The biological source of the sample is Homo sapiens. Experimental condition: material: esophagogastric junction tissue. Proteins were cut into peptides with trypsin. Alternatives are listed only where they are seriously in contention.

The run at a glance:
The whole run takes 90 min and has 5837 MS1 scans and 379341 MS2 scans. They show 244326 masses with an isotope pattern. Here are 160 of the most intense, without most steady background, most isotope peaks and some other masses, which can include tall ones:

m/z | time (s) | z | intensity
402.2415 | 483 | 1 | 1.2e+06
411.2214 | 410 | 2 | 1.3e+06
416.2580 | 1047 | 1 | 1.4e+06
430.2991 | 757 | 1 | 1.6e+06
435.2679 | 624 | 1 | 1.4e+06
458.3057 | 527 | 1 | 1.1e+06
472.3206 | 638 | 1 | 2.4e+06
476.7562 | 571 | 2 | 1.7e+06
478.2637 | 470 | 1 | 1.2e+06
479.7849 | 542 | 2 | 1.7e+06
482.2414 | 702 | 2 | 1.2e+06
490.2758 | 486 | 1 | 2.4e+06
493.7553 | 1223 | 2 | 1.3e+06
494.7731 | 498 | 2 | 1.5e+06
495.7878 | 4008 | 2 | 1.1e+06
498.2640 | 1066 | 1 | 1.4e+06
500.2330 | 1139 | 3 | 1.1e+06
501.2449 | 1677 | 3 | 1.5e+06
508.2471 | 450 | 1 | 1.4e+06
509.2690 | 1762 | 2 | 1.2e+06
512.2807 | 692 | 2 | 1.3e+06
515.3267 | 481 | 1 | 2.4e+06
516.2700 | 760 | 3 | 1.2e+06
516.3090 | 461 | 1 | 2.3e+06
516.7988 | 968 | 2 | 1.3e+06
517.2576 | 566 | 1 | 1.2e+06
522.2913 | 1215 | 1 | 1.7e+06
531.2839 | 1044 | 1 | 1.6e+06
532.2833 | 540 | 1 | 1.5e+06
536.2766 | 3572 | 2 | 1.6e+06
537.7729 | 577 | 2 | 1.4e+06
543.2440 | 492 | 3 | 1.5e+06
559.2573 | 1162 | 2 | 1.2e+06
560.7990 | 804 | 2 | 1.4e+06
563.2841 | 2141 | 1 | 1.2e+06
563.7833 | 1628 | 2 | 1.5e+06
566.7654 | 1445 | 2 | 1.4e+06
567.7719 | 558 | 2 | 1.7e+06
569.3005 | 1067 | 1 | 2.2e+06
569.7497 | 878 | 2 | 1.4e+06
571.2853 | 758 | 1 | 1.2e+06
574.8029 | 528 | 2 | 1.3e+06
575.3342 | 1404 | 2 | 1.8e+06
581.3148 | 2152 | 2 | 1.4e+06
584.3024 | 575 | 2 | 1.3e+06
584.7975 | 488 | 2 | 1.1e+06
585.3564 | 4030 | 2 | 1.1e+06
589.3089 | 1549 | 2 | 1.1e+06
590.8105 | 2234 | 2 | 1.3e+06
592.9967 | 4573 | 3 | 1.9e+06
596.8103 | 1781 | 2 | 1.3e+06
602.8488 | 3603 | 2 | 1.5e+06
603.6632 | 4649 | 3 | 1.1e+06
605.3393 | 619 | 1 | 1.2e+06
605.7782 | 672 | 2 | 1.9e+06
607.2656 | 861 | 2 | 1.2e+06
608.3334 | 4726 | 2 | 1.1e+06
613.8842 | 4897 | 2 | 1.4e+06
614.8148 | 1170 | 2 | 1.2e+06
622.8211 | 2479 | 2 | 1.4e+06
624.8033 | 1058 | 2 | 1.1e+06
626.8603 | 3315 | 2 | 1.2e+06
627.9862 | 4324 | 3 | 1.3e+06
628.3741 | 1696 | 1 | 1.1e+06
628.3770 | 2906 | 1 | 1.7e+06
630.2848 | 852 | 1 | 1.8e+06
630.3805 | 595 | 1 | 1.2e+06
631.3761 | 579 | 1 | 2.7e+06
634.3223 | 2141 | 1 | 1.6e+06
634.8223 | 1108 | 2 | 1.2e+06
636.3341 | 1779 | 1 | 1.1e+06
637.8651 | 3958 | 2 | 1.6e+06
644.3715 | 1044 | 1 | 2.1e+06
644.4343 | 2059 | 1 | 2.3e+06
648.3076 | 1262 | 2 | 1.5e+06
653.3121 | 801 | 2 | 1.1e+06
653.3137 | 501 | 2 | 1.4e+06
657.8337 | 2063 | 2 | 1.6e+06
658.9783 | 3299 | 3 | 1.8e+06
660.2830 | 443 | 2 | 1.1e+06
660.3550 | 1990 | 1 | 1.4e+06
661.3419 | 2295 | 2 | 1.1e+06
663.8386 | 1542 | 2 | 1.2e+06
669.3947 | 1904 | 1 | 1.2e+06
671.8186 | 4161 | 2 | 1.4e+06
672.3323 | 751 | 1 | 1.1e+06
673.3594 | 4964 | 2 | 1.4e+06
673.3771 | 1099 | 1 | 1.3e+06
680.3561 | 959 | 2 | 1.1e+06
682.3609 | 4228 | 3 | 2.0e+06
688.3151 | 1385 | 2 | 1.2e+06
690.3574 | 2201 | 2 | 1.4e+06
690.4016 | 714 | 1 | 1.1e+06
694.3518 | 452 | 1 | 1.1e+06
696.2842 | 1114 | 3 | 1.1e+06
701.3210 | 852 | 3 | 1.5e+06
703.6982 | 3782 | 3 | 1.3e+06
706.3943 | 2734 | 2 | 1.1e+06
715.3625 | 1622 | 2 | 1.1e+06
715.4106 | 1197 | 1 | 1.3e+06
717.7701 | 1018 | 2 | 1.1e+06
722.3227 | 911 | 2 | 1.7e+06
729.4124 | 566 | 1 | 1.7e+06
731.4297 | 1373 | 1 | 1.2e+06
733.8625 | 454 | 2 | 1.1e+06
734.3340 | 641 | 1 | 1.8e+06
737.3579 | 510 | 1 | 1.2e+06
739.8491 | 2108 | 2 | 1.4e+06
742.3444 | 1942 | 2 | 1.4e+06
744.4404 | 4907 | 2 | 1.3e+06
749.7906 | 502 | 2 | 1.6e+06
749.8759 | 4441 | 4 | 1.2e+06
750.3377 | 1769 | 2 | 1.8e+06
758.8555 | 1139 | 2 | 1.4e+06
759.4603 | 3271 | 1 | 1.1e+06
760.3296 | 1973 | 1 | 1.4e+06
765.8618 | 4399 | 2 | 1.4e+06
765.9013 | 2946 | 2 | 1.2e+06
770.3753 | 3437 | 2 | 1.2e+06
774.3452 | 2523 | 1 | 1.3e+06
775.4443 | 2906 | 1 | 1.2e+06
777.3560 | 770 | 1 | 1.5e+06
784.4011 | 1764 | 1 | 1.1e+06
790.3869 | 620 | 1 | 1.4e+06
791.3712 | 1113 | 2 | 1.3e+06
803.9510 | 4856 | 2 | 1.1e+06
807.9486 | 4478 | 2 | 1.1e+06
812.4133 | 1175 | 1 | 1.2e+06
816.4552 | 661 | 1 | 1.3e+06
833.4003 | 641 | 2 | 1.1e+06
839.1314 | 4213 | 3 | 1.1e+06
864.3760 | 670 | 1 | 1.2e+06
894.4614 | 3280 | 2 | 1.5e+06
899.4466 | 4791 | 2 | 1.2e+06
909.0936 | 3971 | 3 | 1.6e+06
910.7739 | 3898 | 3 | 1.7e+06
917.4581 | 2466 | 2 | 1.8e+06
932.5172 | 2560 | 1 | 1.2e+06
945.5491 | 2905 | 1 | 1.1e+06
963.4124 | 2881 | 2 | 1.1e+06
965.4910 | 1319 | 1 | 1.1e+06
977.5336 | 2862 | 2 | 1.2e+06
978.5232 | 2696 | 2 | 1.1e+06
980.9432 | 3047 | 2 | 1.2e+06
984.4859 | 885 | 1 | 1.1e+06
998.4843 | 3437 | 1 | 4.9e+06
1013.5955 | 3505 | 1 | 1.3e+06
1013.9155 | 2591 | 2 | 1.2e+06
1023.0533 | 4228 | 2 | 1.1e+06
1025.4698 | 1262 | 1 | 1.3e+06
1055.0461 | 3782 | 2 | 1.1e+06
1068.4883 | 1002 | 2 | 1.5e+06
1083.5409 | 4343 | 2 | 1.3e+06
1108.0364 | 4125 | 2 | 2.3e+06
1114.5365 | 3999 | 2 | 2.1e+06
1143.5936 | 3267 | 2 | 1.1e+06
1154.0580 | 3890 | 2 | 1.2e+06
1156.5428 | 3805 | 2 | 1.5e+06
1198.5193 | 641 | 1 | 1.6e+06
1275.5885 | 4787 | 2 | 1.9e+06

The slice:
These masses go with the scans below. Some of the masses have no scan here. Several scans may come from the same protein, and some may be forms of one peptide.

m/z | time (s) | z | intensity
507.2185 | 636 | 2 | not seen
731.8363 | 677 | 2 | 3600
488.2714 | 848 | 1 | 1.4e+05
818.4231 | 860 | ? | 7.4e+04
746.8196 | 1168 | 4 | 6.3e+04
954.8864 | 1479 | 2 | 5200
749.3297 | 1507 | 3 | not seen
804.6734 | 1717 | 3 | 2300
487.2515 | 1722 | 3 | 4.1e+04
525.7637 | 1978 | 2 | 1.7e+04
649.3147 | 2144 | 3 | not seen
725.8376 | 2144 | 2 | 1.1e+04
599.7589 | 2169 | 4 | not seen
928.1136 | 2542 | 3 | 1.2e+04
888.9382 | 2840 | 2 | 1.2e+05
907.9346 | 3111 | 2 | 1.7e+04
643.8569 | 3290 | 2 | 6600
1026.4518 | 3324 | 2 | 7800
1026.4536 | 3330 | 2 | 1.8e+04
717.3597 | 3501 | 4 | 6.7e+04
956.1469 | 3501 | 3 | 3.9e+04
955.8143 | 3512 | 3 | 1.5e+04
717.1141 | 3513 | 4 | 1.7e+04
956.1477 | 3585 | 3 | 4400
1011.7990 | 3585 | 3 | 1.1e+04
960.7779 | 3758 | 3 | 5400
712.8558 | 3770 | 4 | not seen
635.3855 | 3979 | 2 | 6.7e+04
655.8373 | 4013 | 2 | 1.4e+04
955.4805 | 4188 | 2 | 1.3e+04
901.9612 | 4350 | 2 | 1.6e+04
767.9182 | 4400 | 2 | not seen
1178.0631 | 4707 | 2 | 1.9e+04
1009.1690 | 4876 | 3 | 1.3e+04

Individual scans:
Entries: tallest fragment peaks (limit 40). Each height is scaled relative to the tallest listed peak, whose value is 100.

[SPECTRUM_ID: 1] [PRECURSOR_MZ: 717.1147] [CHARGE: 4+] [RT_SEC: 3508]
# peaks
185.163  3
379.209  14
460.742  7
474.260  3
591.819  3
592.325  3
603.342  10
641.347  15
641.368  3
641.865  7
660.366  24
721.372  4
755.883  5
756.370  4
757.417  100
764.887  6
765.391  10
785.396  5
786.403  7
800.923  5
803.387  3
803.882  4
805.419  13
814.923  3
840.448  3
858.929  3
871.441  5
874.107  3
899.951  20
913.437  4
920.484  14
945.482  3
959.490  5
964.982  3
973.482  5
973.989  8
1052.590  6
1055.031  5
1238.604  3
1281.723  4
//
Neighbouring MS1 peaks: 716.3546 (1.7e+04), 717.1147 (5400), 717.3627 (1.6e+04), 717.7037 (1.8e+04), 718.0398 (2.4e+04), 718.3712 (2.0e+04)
Proposed sequence: TQPLQHHNLLVC(cam)SVNGFYPGSIEVR
Confidence in the match: 0.90
Fragment assignments: y(7)^2+ = 379.209, y(8)^2+ = 460.742, b(10)^2+ = 591.819, b(10)^2+ isotope = 592.325, y(5) = 603.342, b(11)^2+ = 641.347, y(6) = 660.366, b(12)^2+ = 721.372, b(13)-18^2+ = 755.883, b(13)-17^2+ = 756.370, y(7) = 757.417, b(13)^2+ = 764.887, b(13)^2+ isotope = 765.391, b(14)-18^2+ = 805.419, b(15)^2+ = 871.441, b(16)^2+ = 899.951, y(8) = 920.484, b(17)-17^2+ = 964.982, b(17)^2+ = 973.482, b(17)^2+ isotope = 973.989, b(18)^2+ = 1055.031, y(11) = 1238.604, b(11) = 1281.723

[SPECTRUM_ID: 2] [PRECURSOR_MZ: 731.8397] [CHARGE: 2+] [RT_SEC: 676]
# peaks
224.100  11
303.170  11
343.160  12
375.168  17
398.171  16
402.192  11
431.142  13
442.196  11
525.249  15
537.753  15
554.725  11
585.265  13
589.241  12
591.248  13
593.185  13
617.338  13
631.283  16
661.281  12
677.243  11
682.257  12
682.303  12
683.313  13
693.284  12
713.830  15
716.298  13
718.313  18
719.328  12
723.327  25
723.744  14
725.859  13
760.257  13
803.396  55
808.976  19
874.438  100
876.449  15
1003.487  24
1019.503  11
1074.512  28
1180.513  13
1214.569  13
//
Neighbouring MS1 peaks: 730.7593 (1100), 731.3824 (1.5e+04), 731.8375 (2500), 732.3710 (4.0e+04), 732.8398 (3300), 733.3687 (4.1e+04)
Proposed sequence: TGTEAEAADSGAVGAR
Confidence in the match: 0.90
Fragment assignments: y(3) = 303.170, internal-AEAA = 343.160, b(5)-18 = 442.196, y(12)^2+ = 537.753, b(6) = 589.241, y(7) = 617.338, prec-17^2+ = 723.327, y(9) = 803.396, y(10) = 874.438, y(11) = 1003.487, y(12) = 1074.512

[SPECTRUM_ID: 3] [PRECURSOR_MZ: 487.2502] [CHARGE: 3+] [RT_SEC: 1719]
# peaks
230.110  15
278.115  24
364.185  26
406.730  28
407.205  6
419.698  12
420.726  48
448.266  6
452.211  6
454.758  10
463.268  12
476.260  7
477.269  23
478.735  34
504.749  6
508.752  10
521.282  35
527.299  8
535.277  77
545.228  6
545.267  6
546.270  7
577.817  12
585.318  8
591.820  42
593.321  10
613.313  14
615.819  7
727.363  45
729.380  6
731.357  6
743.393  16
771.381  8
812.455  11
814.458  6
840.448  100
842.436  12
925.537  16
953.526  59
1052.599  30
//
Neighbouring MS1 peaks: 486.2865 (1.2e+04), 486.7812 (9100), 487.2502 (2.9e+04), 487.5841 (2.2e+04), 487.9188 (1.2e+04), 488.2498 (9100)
Proposed sequence: TQPLQHHNLLVC(cam)
Confidence in the match: 0.80
Fragment assignments: b(2) = 230.110, y(2) = 278.115, internal-PLQH = 476.260, b(8)^2+ = 478.735, b(9)^2+ = 535.277, b(10)^2+ = 591.820, internal-PLQHH = 613.313, y(10)^2+ = 615.819, internal-PLQHHN = 727.363

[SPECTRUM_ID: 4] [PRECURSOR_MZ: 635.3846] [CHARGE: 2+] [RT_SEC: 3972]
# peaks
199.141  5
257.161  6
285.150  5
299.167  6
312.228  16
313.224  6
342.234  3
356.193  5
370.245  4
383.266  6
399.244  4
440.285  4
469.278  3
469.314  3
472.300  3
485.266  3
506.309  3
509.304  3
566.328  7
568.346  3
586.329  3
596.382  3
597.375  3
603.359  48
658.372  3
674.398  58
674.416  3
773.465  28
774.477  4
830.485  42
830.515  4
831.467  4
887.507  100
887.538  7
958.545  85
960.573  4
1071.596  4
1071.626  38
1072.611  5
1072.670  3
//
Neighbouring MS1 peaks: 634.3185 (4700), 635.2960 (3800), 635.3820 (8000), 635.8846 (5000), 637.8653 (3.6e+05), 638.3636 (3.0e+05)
Proposed sequence: VVLAGGVAPALFR
Confidence in the match: 0.99
Fragment assignments: b(2) = 199.141, b(3) = 312.228, b(4) = 383.266, b(5) = 440.285, y(4) = 506.309, y(5)-17 = 586.329, b(7) = 596.382, y(5) = 603.359, y(6) = 674.398, y(7) = 773.465, y(8) = 830.485, y(9) = 887.507, y(10) = 958.545, y(11) = 1071.626

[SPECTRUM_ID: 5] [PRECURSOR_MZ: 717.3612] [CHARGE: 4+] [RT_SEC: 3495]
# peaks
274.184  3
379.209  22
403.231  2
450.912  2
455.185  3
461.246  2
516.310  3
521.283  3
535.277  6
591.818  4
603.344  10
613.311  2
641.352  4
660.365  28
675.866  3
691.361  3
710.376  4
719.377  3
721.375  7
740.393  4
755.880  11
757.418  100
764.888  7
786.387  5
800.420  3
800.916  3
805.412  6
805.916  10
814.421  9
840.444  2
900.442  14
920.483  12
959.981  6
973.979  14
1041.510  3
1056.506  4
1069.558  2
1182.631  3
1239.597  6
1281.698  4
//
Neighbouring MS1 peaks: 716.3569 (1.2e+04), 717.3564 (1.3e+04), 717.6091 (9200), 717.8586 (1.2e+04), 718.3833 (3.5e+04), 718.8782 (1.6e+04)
Against scan 1, the neutral mass is about 0.99 Da heavier. The peaks in common include scan 1's b(11)^2+, b(12)^2+, b(13)^2+, y(5), y(6), y(7), y(7)^2+ and y(8). Shifted by that mass, divided by the ion's charge: scan 1's b(16)^2+ to 900.442, b(17)^2+ to 973.979, y(11) to 1239.597.
Proposed sequence: TQPLQHHNLLVC(cam)SVN(deam)GFYPGSIEVR
Confidence in the match: 0.95
Fragment assignments: y(2) = 274.184, y(7)^2+ = 379.209, y(3) = 403.231, y(4) = 516.310, b(9)^2+ = 535.277, b(10)^2+ = 591.818, y(5) = 603.344, b(11)^2+ = 641.352, y(6) = 660.365, b(12)^2+ = 721.375, y(7)-17 = 740.393, b(13)-18^2+ = 755.880, y(7) = 757.418, b(13)^2+ = 764.888, b(14)-18^2+ = 805.412, b(14)-17^2+ = 805.916, b(14)^2+ = 814.421, b(16)^2+ = 900.442, y(8) = 920.483, b(17)^2+ = 973.979, b(9) = 1069.558, b(10) = 1182.631, y(11) = 1239.597, b(11) = 1281.698

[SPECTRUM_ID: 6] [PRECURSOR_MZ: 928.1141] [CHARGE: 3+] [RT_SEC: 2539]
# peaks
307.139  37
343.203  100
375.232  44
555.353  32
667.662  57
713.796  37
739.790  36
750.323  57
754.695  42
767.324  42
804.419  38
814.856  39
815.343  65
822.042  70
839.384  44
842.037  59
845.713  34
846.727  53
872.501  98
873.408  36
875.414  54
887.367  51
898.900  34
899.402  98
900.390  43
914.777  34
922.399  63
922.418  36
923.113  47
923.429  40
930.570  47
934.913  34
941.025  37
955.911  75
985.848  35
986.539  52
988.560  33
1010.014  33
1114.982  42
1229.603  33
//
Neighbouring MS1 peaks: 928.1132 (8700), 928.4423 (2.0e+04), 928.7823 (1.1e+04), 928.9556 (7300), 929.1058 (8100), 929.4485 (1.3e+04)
Proposed sequence: TGSGGPGNHPHGPDASAEGLNPYGLVAPR
Confidence in the match: 0.60
Fragment assignments: y(3) = 343.203, y(5) = 555.353, b(16)^2+ = 713.796, y(8) = 872.501, y(27)^3+ = 875.414, b(20)^2+ = 898.900, prec-17^3+ = 922.418, b(21)^2+ = 955.911, y(9) = 986.539

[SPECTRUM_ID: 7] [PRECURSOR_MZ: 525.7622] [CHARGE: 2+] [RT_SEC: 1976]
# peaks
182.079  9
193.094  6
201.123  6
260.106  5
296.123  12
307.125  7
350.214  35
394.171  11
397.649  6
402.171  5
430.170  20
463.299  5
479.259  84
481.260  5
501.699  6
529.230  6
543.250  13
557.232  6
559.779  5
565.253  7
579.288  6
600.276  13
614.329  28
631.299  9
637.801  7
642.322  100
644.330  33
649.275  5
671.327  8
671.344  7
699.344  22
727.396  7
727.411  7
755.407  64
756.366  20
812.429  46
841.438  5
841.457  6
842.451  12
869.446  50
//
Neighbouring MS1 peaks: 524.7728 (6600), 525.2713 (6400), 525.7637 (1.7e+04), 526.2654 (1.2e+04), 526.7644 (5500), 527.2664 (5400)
Proposed sequence: IVHEYIGGY
Confidence in the match: 0.99
Fragment assignments: y(1) = 182.079, y(3) = 296.123, b(3) = 350.214, internal-HEY = 430.170, b(4) = 479.259, internal-HEYI = 543.250, a(5) = 614.329, b(5) = 642.322, a(6) = 727.411, b(6) = 755.407, b(7) = 812.429, a(8) = 841.457, b(8) = 869.446

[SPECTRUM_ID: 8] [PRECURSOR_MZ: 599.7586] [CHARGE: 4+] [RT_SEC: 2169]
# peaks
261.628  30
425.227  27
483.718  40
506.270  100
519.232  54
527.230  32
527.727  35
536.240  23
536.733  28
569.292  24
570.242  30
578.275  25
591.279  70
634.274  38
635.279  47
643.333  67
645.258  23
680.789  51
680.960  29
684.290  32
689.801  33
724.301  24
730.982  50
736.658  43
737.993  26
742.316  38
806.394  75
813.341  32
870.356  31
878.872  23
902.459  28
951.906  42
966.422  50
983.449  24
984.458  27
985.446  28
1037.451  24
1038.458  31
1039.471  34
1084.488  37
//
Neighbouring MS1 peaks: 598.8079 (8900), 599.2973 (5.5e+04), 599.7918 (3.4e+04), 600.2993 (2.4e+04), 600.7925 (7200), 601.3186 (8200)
Proposed sequence: GMPAHFSDSAQTEAC(cam)YHMLSR
Confidence in the match: 0.90
Fragment assignments: y(7)^2+ = 483.718, y(4) = 506.270, y(8)^2+ = 519.232, y(10)^2+ = 634.274, y(5) = 643.333, y(11)-17^2+ = 689.801, y(19)^3+ = 736.658, y(6) = 806.394, y(16)^2+ = 951.906, y(7) = 966.422, y(8) = 1037.451

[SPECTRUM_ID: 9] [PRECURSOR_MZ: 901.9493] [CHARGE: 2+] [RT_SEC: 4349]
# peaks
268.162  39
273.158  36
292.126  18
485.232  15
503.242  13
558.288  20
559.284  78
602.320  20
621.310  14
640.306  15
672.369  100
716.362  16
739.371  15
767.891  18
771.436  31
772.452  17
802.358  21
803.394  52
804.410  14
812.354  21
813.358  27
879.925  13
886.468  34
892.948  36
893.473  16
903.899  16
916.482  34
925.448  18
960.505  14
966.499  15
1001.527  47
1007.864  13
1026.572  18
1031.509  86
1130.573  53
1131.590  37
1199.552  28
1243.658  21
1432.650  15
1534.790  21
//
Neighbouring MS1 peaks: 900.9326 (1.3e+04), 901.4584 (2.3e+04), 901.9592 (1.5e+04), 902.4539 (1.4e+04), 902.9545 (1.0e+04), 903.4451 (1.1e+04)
Proposed sequence: (+26)-VFVGEEDPEAESVTLR
Confidence in the match: 0.35
Fragment assignments: b(2) = 273.158, b(5) = 558.288, b(7) = 802.358, y(8)-18 = 886.468, prec-18^2+ = 892.948, y(9) = 1001.527

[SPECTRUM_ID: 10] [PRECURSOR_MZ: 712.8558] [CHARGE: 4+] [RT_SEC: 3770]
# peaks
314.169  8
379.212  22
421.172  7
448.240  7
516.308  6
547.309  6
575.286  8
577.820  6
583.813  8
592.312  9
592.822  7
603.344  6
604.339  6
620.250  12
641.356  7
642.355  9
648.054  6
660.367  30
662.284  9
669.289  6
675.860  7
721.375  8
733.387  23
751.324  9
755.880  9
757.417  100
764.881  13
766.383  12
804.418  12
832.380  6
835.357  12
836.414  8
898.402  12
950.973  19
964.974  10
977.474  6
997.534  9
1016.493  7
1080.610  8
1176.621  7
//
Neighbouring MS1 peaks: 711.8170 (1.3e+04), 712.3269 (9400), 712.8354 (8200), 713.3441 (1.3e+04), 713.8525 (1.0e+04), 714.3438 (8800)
Proposed sequence: TQPLQHHNLLVC(cam)SVN(-nh3)GFYPGSIEVR
Confidence in the match: 0.35
Fragment assignments: y(7)^2+ = 379.212, y(4) = 516.308, y(5) = 603.344, b(11)^2+ = 641.356, y(6)-18 = 642.355, y(6) = 660.367, b(12)^2+ = 721.375, b(13)-18^2+ = 755.880, y(7) = 757.417, b(13)^2+ = 764.881, b(17)^2+ = 964.974

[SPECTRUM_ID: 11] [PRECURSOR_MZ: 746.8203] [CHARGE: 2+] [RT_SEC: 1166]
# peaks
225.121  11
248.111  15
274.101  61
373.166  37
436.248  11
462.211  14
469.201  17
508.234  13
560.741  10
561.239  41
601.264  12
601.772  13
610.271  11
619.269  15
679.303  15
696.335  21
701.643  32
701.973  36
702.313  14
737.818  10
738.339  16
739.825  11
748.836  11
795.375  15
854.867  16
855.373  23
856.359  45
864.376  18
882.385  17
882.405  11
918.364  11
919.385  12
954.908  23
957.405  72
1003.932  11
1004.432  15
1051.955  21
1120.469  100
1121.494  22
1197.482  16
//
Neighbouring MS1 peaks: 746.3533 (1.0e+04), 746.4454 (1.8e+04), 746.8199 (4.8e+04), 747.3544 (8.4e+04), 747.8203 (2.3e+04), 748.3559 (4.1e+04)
Proposed sequence: SGEVYTC(cam)QVEHPS
Confidence in the match: 0.99
Fragment assignments: b(3) = 274.101, b(4) = 373.166, y(4) = 469.201, y(9)^2+ = 560.741, y(10)-18^2+ = 601.264, y(10)-18^2+ isotope = 601.772, y(10)^2+ = 610.271, b(6)-18 = 619.269, y(6)-17 = 679.303, y(6) = 696.335, prec-18^2+ = 737.818, y(7) = 856.359, y(8) = 957.405, y(9) = 1120.469

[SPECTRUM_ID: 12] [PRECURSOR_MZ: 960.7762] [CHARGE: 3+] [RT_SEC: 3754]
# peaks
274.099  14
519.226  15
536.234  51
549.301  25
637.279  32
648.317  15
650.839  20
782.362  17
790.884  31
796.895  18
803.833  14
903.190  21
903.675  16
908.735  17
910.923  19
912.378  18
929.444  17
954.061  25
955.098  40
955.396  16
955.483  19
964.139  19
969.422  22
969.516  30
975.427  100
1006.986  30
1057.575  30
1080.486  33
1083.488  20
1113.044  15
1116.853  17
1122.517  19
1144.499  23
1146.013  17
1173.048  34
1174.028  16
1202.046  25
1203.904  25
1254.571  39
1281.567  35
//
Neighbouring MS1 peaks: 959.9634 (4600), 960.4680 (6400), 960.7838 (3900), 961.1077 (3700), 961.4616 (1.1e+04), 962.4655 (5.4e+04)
Proposed sequence: SGEVYTC(cam)QVEHPSMMSPLTVQWSAR
Confidence in the match: 0.60
Fragment assignments: b(3) = 274.099, b(5) = 536.234, b(6) = 637.279, b(16)^2+ = 912.378, prec-17^3+ = 955.098, y(9) = 1057.575, y(19)^2+ = 1122.517, y(20)^2+ = 1173.048, y(21)^2+ = 1254.571

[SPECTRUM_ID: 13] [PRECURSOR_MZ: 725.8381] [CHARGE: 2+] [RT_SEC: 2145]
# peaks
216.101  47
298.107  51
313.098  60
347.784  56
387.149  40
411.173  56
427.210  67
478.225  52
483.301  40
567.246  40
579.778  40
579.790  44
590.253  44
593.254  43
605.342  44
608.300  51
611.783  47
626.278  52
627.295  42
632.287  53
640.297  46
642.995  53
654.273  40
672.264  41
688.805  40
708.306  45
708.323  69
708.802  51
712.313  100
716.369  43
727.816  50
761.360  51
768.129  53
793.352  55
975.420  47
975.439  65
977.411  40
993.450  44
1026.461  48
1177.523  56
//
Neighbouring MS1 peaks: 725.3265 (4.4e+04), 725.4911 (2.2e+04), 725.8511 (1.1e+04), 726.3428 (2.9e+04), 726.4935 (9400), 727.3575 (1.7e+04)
Proposed sequence: GRPDAEYWNSQK
Confidence in the match: 0.25
Fragment assignments: b(6) = 626.278, y(11)-17^2+ = 688.805, b(8) = 975.439

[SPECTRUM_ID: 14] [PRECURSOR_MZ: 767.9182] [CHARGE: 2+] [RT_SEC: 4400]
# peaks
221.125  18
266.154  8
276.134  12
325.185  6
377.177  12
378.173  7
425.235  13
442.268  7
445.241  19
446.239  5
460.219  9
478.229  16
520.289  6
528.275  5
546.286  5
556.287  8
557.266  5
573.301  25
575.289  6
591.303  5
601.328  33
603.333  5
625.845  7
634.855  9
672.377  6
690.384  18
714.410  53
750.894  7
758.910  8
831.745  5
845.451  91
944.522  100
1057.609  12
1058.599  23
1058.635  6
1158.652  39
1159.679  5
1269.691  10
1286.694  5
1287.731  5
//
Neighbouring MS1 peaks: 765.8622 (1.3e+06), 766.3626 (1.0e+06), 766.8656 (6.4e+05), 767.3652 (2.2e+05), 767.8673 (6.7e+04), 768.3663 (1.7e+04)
Proposed sequence: TFQTLVMLETVPR
Confidence in the match: 0.99
Fragment assignments: a(2) = 221.125, internal-FQ = 276.134, b(3) = 377.177, b(4)-18 = 460.219, b(4) = 478.229, b(5)-18 = 573.301, b(5) = 591.303, y(5) = 601.328, y(11)-18^2+ = 634.855, b(6)-18 = 672.377, b(6) = 690.384, y(6) = 714.410, prec-18^2+ = 758.910, y(7) = 845.451, y(8) = 944.522, y(9) = 1057.609, y(10) = 1158.652, y(11)-17 = 1269.691, y(11) = 1286.694

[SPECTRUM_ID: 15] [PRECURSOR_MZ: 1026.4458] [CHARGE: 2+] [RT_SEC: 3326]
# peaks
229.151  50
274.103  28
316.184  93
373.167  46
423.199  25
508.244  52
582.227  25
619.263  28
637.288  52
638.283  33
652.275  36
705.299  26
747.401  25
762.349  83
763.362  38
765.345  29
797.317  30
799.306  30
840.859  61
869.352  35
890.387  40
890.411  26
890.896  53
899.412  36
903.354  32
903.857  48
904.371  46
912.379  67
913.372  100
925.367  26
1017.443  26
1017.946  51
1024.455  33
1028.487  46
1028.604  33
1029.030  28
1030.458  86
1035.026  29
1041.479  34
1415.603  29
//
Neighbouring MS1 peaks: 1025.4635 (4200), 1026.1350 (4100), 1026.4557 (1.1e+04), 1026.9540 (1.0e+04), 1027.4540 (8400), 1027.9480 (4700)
Against scan 11, this peptide measures about 559.25 Da heavier. Shared peaks include scan 11's b(3) and b(4). Shifted by that mass: scan 11's y(7) to 1415.603 (y(12) here).
Proposed sequence: SGEVYTC(cam)QVEHPSMMSPL
Confidence in the match: 0.99
Fragment assignments: y(2) = 229.151, b(3) = 274.103, y(3) = 316.184, b(4) = 373.167, b(6)-18 = 619.263, b(6) = 637.288, y(7) = 762.349, b(7) = 797.317, y(8) = 899.412, b(16)-18^2+ = 903.354, b(16)-17^2+ = 903.857, b(16)^2+ = 912.379, b(8) = 925.367, prec-18^2+ = 1017.443, prec-17^2+ = 1017.946, b(9) = 1024.455, y(12) = 1415.603

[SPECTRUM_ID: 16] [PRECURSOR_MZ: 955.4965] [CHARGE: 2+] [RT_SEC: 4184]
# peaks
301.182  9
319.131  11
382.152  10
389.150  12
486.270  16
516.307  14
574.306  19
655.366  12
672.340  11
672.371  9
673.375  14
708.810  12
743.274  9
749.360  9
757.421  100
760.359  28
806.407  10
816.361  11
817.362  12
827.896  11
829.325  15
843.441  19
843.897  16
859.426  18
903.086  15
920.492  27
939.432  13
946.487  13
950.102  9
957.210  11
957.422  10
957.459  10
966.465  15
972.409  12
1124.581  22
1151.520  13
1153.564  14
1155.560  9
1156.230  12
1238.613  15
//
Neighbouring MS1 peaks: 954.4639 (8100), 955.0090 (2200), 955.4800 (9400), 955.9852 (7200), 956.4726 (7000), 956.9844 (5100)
Relative to scan 1, the neutral mass is about 955.45 Da lighter. The peaks in common include scan 1's y(7), y(8) and y(11).
Proposed sequence: LLVC(cam)SVNGFYPGSIEVR
Confidence in the match: 0.90
Fragment assignments: b(4) = 486.270, y(4) = 516.307, b(6) = 672.371, y(7) = 757.421, b(8) = 843.441, y(8) = 920.492, prec-18^2+ = 946.487, y(10) = 1124.581, b(10) = 1153.564, y(11) = 1238.613

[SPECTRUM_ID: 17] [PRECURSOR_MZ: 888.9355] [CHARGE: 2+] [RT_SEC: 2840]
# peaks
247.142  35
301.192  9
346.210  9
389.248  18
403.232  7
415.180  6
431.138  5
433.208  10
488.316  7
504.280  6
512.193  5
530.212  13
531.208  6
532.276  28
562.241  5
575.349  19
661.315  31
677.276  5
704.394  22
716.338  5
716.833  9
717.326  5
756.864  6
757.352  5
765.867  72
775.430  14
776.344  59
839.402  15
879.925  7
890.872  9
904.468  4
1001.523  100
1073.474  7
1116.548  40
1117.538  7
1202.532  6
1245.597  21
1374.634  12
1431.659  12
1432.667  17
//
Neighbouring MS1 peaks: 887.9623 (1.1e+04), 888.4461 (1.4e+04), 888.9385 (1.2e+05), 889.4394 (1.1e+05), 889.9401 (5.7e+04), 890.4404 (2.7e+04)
Proposed sequence: VFVGEEDPEAESVTLR
Confidence in the match: 0.99
Fragment assignments: b(2) = 247.142, b(3) = 346.210, y(3) = 389.248, b(4) = 403.232, internal-VGEE = 415.180, internal-GEED = 431.138, internal-FVGE = 433.208, y(4) = 488.316, a(5) = 504.280, b(5) = 532.276, y(5) = 575.349, b(6) = 661.315, y(6) = 704.394, y(13)^2+ = 716.338, y(14)-18^2+ = 756.864, y(14)-17^2+ = 757.352, y(14)^2+ = 765.867, y(7) = 775.430, b(7) = 776.344, y(15)^2+ = 839.402, prec-18^2+ = 879.925, y(8) = 904.468, y(9) = 1001.523, b(10) = 1073.474, y(10) = 1116.548, b(11) = 1202.532, y(11) = 1245.597, y(12) = 1374.634, y(13) = 1431.659, y(13) isotope = 1432.667

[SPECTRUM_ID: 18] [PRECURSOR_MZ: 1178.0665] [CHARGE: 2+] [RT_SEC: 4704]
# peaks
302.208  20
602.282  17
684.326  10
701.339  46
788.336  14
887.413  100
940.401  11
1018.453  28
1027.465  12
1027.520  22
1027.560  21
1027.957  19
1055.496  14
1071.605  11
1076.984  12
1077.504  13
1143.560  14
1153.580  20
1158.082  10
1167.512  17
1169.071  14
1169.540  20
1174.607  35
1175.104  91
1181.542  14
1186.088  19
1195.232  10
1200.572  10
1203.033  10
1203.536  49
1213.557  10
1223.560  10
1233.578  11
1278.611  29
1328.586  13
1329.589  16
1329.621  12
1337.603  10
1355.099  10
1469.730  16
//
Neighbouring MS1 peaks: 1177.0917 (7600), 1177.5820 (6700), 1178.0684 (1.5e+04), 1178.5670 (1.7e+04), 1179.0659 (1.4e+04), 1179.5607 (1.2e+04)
Proposed sequence: LSQSGEVGEPAGTDPGLDDLDVAL
Confidence in the match: 0.90
Fragment assignments: y(3) = 302.208, b(6) = 602.282, b(7)-17 = 684.326, b(7) = 701.339, b(9) = 887.413, y(10) = 1027.520, b(11) = 1055.496, prec-18^2+ = 1169.071, prec-17^2+ = 1169.540, b(13) = 1213.557, b(14) = 1328.586, b(14) isotope = 1329.589

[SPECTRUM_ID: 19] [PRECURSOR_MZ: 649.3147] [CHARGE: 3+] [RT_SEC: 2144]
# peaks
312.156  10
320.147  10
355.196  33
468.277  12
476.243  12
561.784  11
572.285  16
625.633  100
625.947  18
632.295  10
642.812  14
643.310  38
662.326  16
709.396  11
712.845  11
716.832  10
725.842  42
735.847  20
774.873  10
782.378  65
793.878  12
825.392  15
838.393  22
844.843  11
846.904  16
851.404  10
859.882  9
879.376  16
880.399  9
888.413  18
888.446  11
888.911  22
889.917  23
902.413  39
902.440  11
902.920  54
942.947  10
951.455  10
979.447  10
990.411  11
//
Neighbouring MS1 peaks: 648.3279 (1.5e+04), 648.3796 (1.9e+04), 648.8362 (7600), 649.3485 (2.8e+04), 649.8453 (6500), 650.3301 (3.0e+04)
Proposed sequence: AVT(-h2o)ELGRPDAEYWNSQK
Confidence in the match: 0.85
Fragment assignments: internal-VT(-h2o)E = 312.156, b(7)^2+ = 355.196, y(4) = 476.243, y(16)^3+ = 625.633, b(12)^2+ = 642.812, prec-18^3+ = 643.310, y(5) = 662.326, b(7) = 709.396, y(12)-18^2+ = 716.832, y(12)^2+ = 725.842, b(13)^2+ = 735.847, y(13)^2+ = 782.378, y(6) = 825.392, y(14)-17^2+ = 838.393, y(14)^2+ = 846.904, y(15)^2+ = 888.413, y(15)^2+ isotope = 888.911

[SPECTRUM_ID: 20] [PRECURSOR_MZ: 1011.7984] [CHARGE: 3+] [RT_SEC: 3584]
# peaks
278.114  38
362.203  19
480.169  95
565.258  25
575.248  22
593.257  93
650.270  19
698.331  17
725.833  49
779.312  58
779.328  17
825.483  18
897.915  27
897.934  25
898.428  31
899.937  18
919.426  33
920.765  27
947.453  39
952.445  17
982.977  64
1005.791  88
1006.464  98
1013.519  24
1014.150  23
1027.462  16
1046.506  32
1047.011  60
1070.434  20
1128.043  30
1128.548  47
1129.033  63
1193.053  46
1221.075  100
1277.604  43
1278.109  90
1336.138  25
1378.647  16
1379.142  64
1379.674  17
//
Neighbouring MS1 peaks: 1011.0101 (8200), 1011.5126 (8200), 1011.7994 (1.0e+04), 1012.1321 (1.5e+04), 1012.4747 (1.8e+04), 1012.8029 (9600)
Proposed sequence: YNSDLGEYQAVTELGRPDAEYWNSQK
Confidence in the match: 0.90
Fragment assignments: b(2) = 278.114, y(3) = 362.203, b(4) = 480.169, a(5) = 565.258, b(5)-18 = 575.248, b(5) = 593.257, b(6) = 650.270, y(12)^2+ = 725.833, b(7) = 779.328, y(24)^3+ = 919.426, b(17)^2+ = 947.453, prec-18^3+ = 1005.791, y(18)^2+ = 1046.506, y(18)^2+ isotope = 1047.011, b(9) = 1070.434, y(19)^2+ = 1128.043, y(19)^2+ isotope = 1128.548, y(21)^2+ = 1221.075, y(22)^2+ = 1277.604, y(22)^2+ isotope = 1278.109, y(24)^2+ = 1378.647

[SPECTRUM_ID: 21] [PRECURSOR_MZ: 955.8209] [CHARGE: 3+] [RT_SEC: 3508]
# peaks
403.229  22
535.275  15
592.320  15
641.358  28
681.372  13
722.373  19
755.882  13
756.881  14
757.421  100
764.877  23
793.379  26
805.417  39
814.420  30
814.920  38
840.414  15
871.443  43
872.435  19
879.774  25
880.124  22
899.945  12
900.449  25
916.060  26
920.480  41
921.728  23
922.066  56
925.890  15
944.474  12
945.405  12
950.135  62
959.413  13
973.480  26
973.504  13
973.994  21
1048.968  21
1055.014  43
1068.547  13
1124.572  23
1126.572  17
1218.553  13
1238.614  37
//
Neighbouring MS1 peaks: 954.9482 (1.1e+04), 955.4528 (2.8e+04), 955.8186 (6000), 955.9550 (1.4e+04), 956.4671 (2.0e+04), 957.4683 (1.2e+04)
The same neutral mass as scan 1, at another charge and at about the same time. Recurring here: scan 1's b(13)^2+, b(15)^2+, b(16)^2+, b(17)^2+, b(18)^2+, y(7), y(8) and y(11).
Proposed sequence: TQPLQHHNLLVC(cam)SVNGFYPGSIEVR
Confidence in the match: 0.90
Fragment assignments: y(3) = 403.229, b(9)^2+ = 535.275, b(11)^2+ = 641.358, b(13)-18^2+ = 755.882, y(7) = 757.421, b(13)^2+ = 764.877, b(14)-18^2+ = 805.417, b(14)^2+ = 814.420, b(14)^2+ isotope = 814.920, b(15)^2+ = 871.443, b(16)^2+ = 899.945, y(8) = 920.480, prec-17^3+ = 950.135, b(17)^2+ = 973.480, b(18)^2+ = 1055.014, y(10) = 1124.572, y(11) = 1238.614

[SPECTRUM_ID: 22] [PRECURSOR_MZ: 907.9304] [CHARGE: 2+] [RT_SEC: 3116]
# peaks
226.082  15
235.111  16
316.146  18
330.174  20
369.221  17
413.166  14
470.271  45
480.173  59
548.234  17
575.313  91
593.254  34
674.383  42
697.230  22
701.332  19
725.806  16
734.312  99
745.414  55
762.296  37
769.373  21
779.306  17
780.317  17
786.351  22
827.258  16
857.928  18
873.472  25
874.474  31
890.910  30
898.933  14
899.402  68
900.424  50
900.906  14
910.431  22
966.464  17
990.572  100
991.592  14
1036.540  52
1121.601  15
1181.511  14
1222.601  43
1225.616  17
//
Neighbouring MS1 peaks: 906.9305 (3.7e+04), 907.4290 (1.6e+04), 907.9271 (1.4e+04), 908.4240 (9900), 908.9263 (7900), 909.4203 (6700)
Relative to scan 20, the neutral mass is about 1218.53 Da lighter. Recurring here: that scan's b(4) and b(5). Moved by the same mass, divided by the ion's charge: scan 20's y(24)^2+ to 769.373 (y(14)^2+ here).
Proposed sequence: YNSDLGEYQAVTELGR
Confidence in the match: 0.99
Fragment assignments: internal-SDL = 316.146, b(4) = 480.173, y(5) = 575.313, b(5) = 593.254, y(6) = 674.383, y(7) = 745.414, b(7)-17 = 762.296, y(14)^2+ = 769.373, b(7) = 779.306, y(8) = 873.472, prec-18^2+ = 898.933, prec-17^2+ = 899.402, y(9) = 1036.540, y(11) = 1222.601

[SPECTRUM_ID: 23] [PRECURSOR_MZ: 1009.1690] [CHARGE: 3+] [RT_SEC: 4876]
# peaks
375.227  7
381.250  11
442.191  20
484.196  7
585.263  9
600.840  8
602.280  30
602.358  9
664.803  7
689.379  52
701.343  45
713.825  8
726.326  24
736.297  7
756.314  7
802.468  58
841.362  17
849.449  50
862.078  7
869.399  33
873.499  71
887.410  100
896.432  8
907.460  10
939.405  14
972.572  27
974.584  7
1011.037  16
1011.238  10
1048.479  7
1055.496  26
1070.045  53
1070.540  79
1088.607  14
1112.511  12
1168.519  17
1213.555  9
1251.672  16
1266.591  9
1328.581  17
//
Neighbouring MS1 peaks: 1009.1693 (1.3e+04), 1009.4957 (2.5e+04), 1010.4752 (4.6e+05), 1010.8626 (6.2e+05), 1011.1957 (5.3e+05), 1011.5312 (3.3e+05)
Against scan 18, the neutral mass is about 670.37 Da heavier. Shared peaks include scan 18's b(6), b(7), b(9), b(11), b(13) and b(14). Moved by the same mass: that scan's y(3) to 972.572 (y(9) here).
Proposed sequence: LSQSGEVGEPAGTDPGLDDLDVALSNLEVK
Confidence in the match: 0.90
Fragment assignments: y(3) = 375.227, internal-PAGTD = 442.191, b(6)-17 = 585.263, y(11)^2+ = 600.840, b(6) = 602.280, y(5) = 602.358, y(6) = 689.379, b(7) = 701.343, y(7) = 802.468, y(16)^2+ = 849.449, b(9)-18 = 869.399, y(8) = 873.499, b(9) = 887.410, y(9) = 972.572, b(11) = 1055.496, y(21)^2+ = 1070.045, y(21)^2+ isotope = 1070.540, b(12) = 1112.511, b(13) = 1213.555, b(14) = 1328.581

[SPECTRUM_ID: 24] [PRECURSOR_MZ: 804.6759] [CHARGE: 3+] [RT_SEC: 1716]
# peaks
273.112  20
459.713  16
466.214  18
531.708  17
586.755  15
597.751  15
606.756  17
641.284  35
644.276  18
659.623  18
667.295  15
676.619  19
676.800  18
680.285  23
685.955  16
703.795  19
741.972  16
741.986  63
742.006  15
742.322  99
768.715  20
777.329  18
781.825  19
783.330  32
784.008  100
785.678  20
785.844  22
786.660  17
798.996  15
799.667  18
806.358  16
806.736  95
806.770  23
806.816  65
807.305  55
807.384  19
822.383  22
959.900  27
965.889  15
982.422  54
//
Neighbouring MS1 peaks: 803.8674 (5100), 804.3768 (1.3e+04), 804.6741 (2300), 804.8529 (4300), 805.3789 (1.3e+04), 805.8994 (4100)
Relative to scan 8, this peptide measures about 16.00 Da heavier. Moved by the same mass, divided by the ion's charge: scan 8's y(6) to 822.383, y(7) to 982.422, y(16)^2+ to 959.900, y(19)^3+ to 741.986.
Proposed sequence: GMPAHFSDSAQTEAC(cam)YHM(ox)LSR
Confidence in the match: 0.80
Fragment assignments: b(12)-18^2+ = 606.756, b(6) = 641.284, b(13)^2+ = 680.285, y(19)^3+ = 741.986, y(19)^3+ isotope = 742.322, prec-17^3+ = 798.996, y(6) = 822.383, y(16)^2+ = 959.900, y(7) = 982.422

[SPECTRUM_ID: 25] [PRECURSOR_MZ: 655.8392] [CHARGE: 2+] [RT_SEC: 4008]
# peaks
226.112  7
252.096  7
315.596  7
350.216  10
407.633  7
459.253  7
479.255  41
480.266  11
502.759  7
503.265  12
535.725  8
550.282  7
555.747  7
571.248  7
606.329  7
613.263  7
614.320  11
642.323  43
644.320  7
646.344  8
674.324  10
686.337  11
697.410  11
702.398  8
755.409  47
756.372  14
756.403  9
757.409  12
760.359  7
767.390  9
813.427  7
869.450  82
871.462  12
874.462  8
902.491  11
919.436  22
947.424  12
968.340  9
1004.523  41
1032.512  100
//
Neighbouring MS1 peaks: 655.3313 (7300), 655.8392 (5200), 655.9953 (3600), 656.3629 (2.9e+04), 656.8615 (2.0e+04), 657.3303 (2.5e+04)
Relative to scan 7, this peptide measures about 260.15 Da heavier. Recurring here: that scan's b(3), b(4), b(5), b(6) and b(8).
Proposed sequence: IVHEYIGGYIF
Confidence in the match: 0.99
Fragment assignments: b(3) = 350.216, b(4) = 479.255, b(5) = 642.323, b(6) = 755.409, b(8) = 869.450, a(9) = 1004.523, b(9) = 1032.512

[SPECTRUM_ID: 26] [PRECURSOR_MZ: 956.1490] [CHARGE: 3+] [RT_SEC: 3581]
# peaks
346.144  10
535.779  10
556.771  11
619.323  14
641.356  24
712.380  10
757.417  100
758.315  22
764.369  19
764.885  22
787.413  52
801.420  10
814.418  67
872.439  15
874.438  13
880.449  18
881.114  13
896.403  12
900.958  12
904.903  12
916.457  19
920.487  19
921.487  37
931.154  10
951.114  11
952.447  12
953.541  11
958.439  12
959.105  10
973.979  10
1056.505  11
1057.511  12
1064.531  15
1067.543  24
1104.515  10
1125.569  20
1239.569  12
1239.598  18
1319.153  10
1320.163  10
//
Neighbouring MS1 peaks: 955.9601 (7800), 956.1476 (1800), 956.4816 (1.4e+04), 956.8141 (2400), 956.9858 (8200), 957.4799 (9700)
The same neutral mass as scan 5, in a different charge state. Recurring here: scan 5's b(11)^2+, b(13)^2+, b(14)^2+, b(17)^2+, y(7), y(8) and y(11).
Proposed sequence: TQPLQHHNLLVC(cam)SVN(deam)GFYPGSIEVR
Confidence in the match: 0.60
Fragment assignments: b(11)^2+ = 641.356, y(7) = 757.417, b(13)^2+ = 764.885, b(14)^2+ = 814.418, y(8) = 920.487, b(17)^2+ = 973.979, y(9) = 1067.543, y(11) = 1239.598, y(23)^2+ = 1319.153

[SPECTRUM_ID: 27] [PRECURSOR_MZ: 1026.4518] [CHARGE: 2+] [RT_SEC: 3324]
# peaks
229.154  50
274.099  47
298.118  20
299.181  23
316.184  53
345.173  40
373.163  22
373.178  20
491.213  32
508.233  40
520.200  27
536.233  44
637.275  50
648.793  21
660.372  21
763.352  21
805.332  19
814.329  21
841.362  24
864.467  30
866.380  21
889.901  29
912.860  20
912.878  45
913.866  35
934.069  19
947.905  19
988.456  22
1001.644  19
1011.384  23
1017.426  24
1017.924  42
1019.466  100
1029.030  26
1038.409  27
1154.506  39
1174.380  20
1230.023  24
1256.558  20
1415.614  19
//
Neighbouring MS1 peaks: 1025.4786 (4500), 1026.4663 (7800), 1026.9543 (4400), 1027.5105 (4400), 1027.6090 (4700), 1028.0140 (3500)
Same precursor as scan 15 and at about the same time. The peaks in common include that scan's b(3), b(4), b(6), y(2), y(3) and y(12).
Proposed sequence: SGEVYTC(cam)QVEHPSMMSPL
Confidence in the match: 0.60
Fragment assignments: y(2) = 229.154, b(3) = 274.099, y(3) = 316.184, a(4) = 345.173, b(4) = 373.178, b(5) = 536.233, b(6) = 637.275, y(15)^2+ = 889.901, prec-18^2+ = 1017.426, prec-17^2+ = 1017.924, y(12) = 1415.614

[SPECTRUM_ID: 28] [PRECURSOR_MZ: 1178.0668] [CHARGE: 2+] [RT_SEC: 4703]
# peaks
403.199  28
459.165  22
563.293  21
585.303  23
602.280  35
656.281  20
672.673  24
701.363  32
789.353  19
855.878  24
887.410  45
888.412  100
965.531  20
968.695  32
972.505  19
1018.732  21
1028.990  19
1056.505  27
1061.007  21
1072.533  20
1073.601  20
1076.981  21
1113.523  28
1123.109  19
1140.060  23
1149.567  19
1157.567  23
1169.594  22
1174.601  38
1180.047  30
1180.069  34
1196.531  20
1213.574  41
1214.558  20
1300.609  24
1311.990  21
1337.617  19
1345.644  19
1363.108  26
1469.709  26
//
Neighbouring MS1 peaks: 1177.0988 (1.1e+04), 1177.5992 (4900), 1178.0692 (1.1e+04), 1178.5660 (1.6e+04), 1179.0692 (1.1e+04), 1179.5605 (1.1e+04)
The same precursor as scan 18 and at about the same time. The peaks in common include scan 18's b(6), b(9) and b(13).
Proposed sequence: LSQSGEVGEPAGTDPGLDDLDVAL
Confidence in the match: 0.60
Fragment assignments: b(6) = 602.280, b(9) = 887.410, b(13)-17 = 1196.531, b(13) = 1213.574, y(13) = 1300.609

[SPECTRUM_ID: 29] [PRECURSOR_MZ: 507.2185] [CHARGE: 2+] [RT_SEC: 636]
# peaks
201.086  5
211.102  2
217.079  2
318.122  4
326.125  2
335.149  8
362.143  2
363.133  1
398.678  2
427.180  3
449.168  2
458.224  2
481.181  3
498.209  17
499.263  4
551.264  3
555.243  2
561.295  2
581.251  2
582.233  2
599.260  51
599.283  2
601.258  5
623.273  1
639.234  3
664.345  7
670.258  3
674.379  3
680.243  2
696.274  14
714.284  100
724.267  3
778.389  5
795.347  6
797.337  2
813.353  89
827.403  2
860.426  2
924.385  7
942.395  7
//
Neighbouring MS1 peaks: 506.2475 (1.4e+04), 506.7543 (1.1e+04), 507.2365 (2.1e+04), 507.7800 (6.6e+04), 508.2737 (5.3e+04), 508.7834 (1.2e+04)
Proposed sequence: AEVDTYC(cam)R
Confidence in the match: 0.99
Fragment assignments: b(2) = 201.086, internal-DT = 217.079, y(2)-17 = 318.122, y(2) = 335.149, y(3)-17 = 481.181, y(3) = 498.209, y(4)-18 = 581.251, y(4)-17 = 582.233, y(4) = 599.260, y(5)-18 = 696.274, y(5) = 714.284, y(6)-18 = 795.347, y(6) = 813.353, y(7)-18 = 924.385, y(7) = 942.395

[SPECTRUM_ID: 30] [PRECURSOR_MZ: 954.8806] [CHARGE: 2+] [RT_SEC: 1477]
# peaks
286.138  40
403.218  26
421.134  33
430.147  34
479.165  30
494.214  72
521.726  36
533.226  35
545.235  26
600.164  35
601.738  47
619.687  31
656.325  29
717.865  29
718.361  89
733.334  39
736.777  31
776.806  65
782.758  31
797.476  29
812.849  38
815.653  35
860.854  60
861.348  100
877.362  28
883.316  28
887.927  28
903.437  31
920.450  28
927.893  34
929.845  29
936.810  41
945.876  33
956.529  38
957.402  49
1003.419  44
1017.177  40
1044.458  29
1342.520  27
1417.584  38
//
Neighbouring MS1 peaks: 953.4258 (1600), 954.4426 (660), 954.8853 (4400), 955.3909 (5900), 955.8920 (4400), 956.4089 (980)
Proposed sequence: GMPAHFSDSAQTEAC(cam)YH
Confidence in the match: 0.45
Fragment assignments: y(3) = 479.165, b(5) = 494.214, y(13)^2+ = 776.806, y(15)^2+ = 860.854, y(15)^2+ isotope = 861.348, b(16)^2+ = 877.362, prec-18^2+ = 945.876, b(13)-17 = 1342.520

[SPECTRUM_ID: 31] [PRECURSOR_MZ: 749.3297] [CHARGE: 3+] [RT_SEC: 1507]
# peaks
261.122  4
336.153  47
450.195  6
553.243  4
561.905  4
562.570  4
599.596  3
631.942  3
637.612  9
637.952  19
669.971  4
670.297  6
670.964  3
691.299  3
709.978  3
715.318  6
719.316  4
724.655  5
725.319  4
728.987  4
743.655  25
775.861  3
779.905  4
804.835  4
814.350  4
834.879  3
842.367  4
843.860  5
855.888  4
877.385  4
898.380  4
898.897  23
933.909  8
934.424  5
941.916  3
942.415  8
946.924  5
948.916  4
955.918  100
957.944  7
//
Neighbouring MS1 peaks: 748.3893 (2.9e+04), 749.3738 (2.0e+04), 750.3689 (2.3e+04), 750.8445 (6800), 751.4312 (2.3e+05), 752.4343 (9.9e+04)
Proposed sequence: TGSGGPGNHPHGPDASAEGLNPYG
Confidence in the match: 0.60
Fragment assignments: internal-PY = 261.122, y(3) = 336.153, y(4) = 450.195, b(15)^2+ = 670.297, prec-17^3+ = 743.655, b(18)-18^2+ = 804.835, b(19)^2+ = 842.367, b(20)^2+ = 898.897, b(21)-18^2+ = 946.924, b(21)^2+ = 955.918

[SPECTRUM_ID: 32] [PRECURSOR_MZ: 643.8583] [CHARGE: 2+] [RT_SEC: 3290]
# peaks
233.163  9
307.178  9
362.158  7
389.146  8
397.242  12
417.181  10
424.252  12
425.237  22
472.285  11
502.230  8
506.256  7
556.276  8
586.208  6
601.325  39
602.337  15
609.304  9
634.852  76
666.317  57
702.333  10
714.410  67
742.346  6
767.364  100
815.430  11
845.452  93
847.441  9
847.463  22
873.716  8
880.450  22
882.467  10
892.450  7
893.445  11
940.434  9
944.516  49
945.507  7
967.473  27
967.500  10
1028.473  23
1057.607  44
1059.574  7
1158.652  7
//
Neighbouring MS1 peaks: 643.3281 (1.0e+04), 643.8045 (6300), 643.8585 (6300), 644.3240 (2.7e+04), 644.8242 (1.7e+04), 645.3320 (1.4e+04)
Relative to scan 14, the neutral mass is about 248.12 Da lighter. The peaks in common include scan 14's y(5), y(6), y(7), y(8), y(9) and y(10).
Proposed sequence: QTLVMLETVPR
Confidence in the match: 0.99
Fragment assignments: b(4)-18 = 424.252, b(4)-17 = 425.237, y(4) = 472.285, b(5)-17 = 556.276, y(5) = 601.325, prec-18^2+ = 634.852, y(6) = 714.410, b(7) = 815.430, y(7) = 845.452, y(8) = 944.516, y(9) = 1057.607, y(10) = 1158.652

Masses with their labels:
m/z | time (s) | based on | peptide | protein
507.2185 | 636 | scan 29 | AEVDTYC(cam)R | HLA-DRB4
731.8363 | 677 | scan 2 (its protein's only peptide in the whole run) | TGTEAEAADSGAVGAR | MFSD9 (rests on one peptide)
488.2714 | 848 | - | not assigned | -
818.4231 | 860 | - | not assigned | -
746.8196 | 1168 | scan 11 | SGEVYTC(cam)QVEHPS | HLA-DRB4 (or a close relative)
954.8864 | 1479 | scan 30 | GMPAHFSDSAQTEAC(cam)YH (only a guess) | FERMT3, if the peptide is right
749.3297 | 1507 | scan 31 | TGSGGPGNHPHGPDASAEGLNPYG (uncertain) | FERMT3, if the peptide is right
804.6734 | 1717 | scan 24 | GMPAHFSDSAQTEAC(cam)YHM(ox)LSR (uncertain) | FERMT3, if the peptide is right
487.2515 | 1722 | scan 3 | TQPLQHHNLLVC(cam) (uncertain) | HLA-DRB4 (or a close relative), if the peptide is right
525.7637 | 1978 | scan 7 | IVHEYIGGY | FERMT3 (or a close relative)
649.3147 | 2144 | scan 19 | AVT(-h2o)ELGRPDAEYWNSQK | HLA-DRB4 (or a close relative)
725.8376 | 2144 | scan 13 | GRPDAEYWNSQK (only a guess) | HLA-DRB4 (or a close relative), if the peptide is right
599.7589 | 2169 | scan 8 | GMPAHFSDSAQTEAC(cam)YHMLSR | FERMT3
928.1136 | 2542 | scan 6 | TGSGGPGNHPHGPDASAEGLNPYGLVAPR (uncertain) | FERMT3, if the peptide is right
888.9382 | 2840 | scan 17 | VFVGEEDPEAESVTLR | FERMT3
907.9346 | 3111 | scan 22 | YNSDLGEYQAVTELGR | HLA-DRB4
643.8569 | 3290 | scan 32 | QTLVMLETVPR | HLA-DRB4 (or a close relative)
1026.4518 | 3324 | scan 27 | SGEVYTC(cam)QVEHPSMMSPL (uncertain) | HLA-DRB4, if the peptide is right
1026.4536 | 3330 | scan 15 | SGEVYTC(cam)QVEHPSMMSPL | HLA-DRB4
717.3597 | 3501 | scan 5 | TQPLQHHNLLVC(cam)SVN(deam)GFYPGSIEVR | HLA-DRB4
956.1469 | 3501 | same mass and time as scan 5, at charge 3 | TQPLQHHNLLVC(cam)SVN(deam)GFYPGSIEVR | HLA-DRB4
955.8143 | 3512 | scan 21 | TQPLQHHNLLVC(cam)SVNGFYPGSIEVR | HLA-DRB4
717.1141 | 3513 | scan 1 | TQPLQHHNLLVC(cam)SVNGFYPGSIEVR | HLA-DRB4
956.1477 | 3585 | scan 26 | TQPLQHHNLLVC(cam)SVN(deam)GFYPGSIEVR (uncertain) | HLA-DRB4, if the peptide is right
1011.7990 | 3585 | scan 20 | YNSDLGEYQAVTELGRPDAEYWNSQK | HLA-DRB4
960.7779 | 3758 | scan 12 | SGEVYTC(cam)QVEHPSMMSPLTVQWSAR (uncertain) | HLA-DRB4, if the peptide is right
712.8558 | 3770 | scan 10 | TQPLQHHNLLVC(cam)SVN(-nh3)GFYPGSIEVR (only a guess) | HLA-DRB4, if the peptide is right
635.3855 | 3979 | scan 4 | VVLAGGVAPALFR | FERMT3
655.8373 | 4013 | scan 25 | IVHEYIGGYIF | FERMT3 (or a close relative)
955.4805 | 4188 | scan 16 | LLVC(cam)SVNGFYPGSIEVR | HLA-DRB4 (or a close relative)
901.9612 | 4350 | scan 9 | (+26)-VFVGEEDPEAESVTLR (only a guess) | FERMT3, if the peptide is right
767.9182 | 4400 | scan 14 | TFQTLVMLETVPR | HLA-DRB4 (or a close relative)
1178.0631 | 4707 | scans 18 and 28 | LSQSGEVGEPAGTDPGLDDLDVAL | FERMT3
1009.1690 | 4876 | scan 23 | LSQSGEVGEPAGTDPGLDDLDVALSNLEVK | FERMT3

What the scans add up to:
- Scans 1, 5, 11, 14, 15, 16, 19, 20, 21, 22, 29 and 32: 10 peptides of HLA class II histocompatibility antigen, DR beta 4 chain (HLA-DRB4, P13762). These scans cover residues 69-94, 102-109, 135-159 and 183-213 of its 266 residues. 5 of the peptides could also come from a close relative. Scans 3, 10, 12, 13, 26 and 27 may belong here too.
- Scans 4, 7, 8, 17, 18, 23 and 25: 7 peptides of Fermitin family homolog 3 (FERMT3, Q86UX7). These scans cover residues 20-35, 167-200, 304-333 and 630-640 of its 667 residues. 2 of the peptides could also come from a close relative. Scans 6, 9, 24, 28, 30 and 31 may belong here too.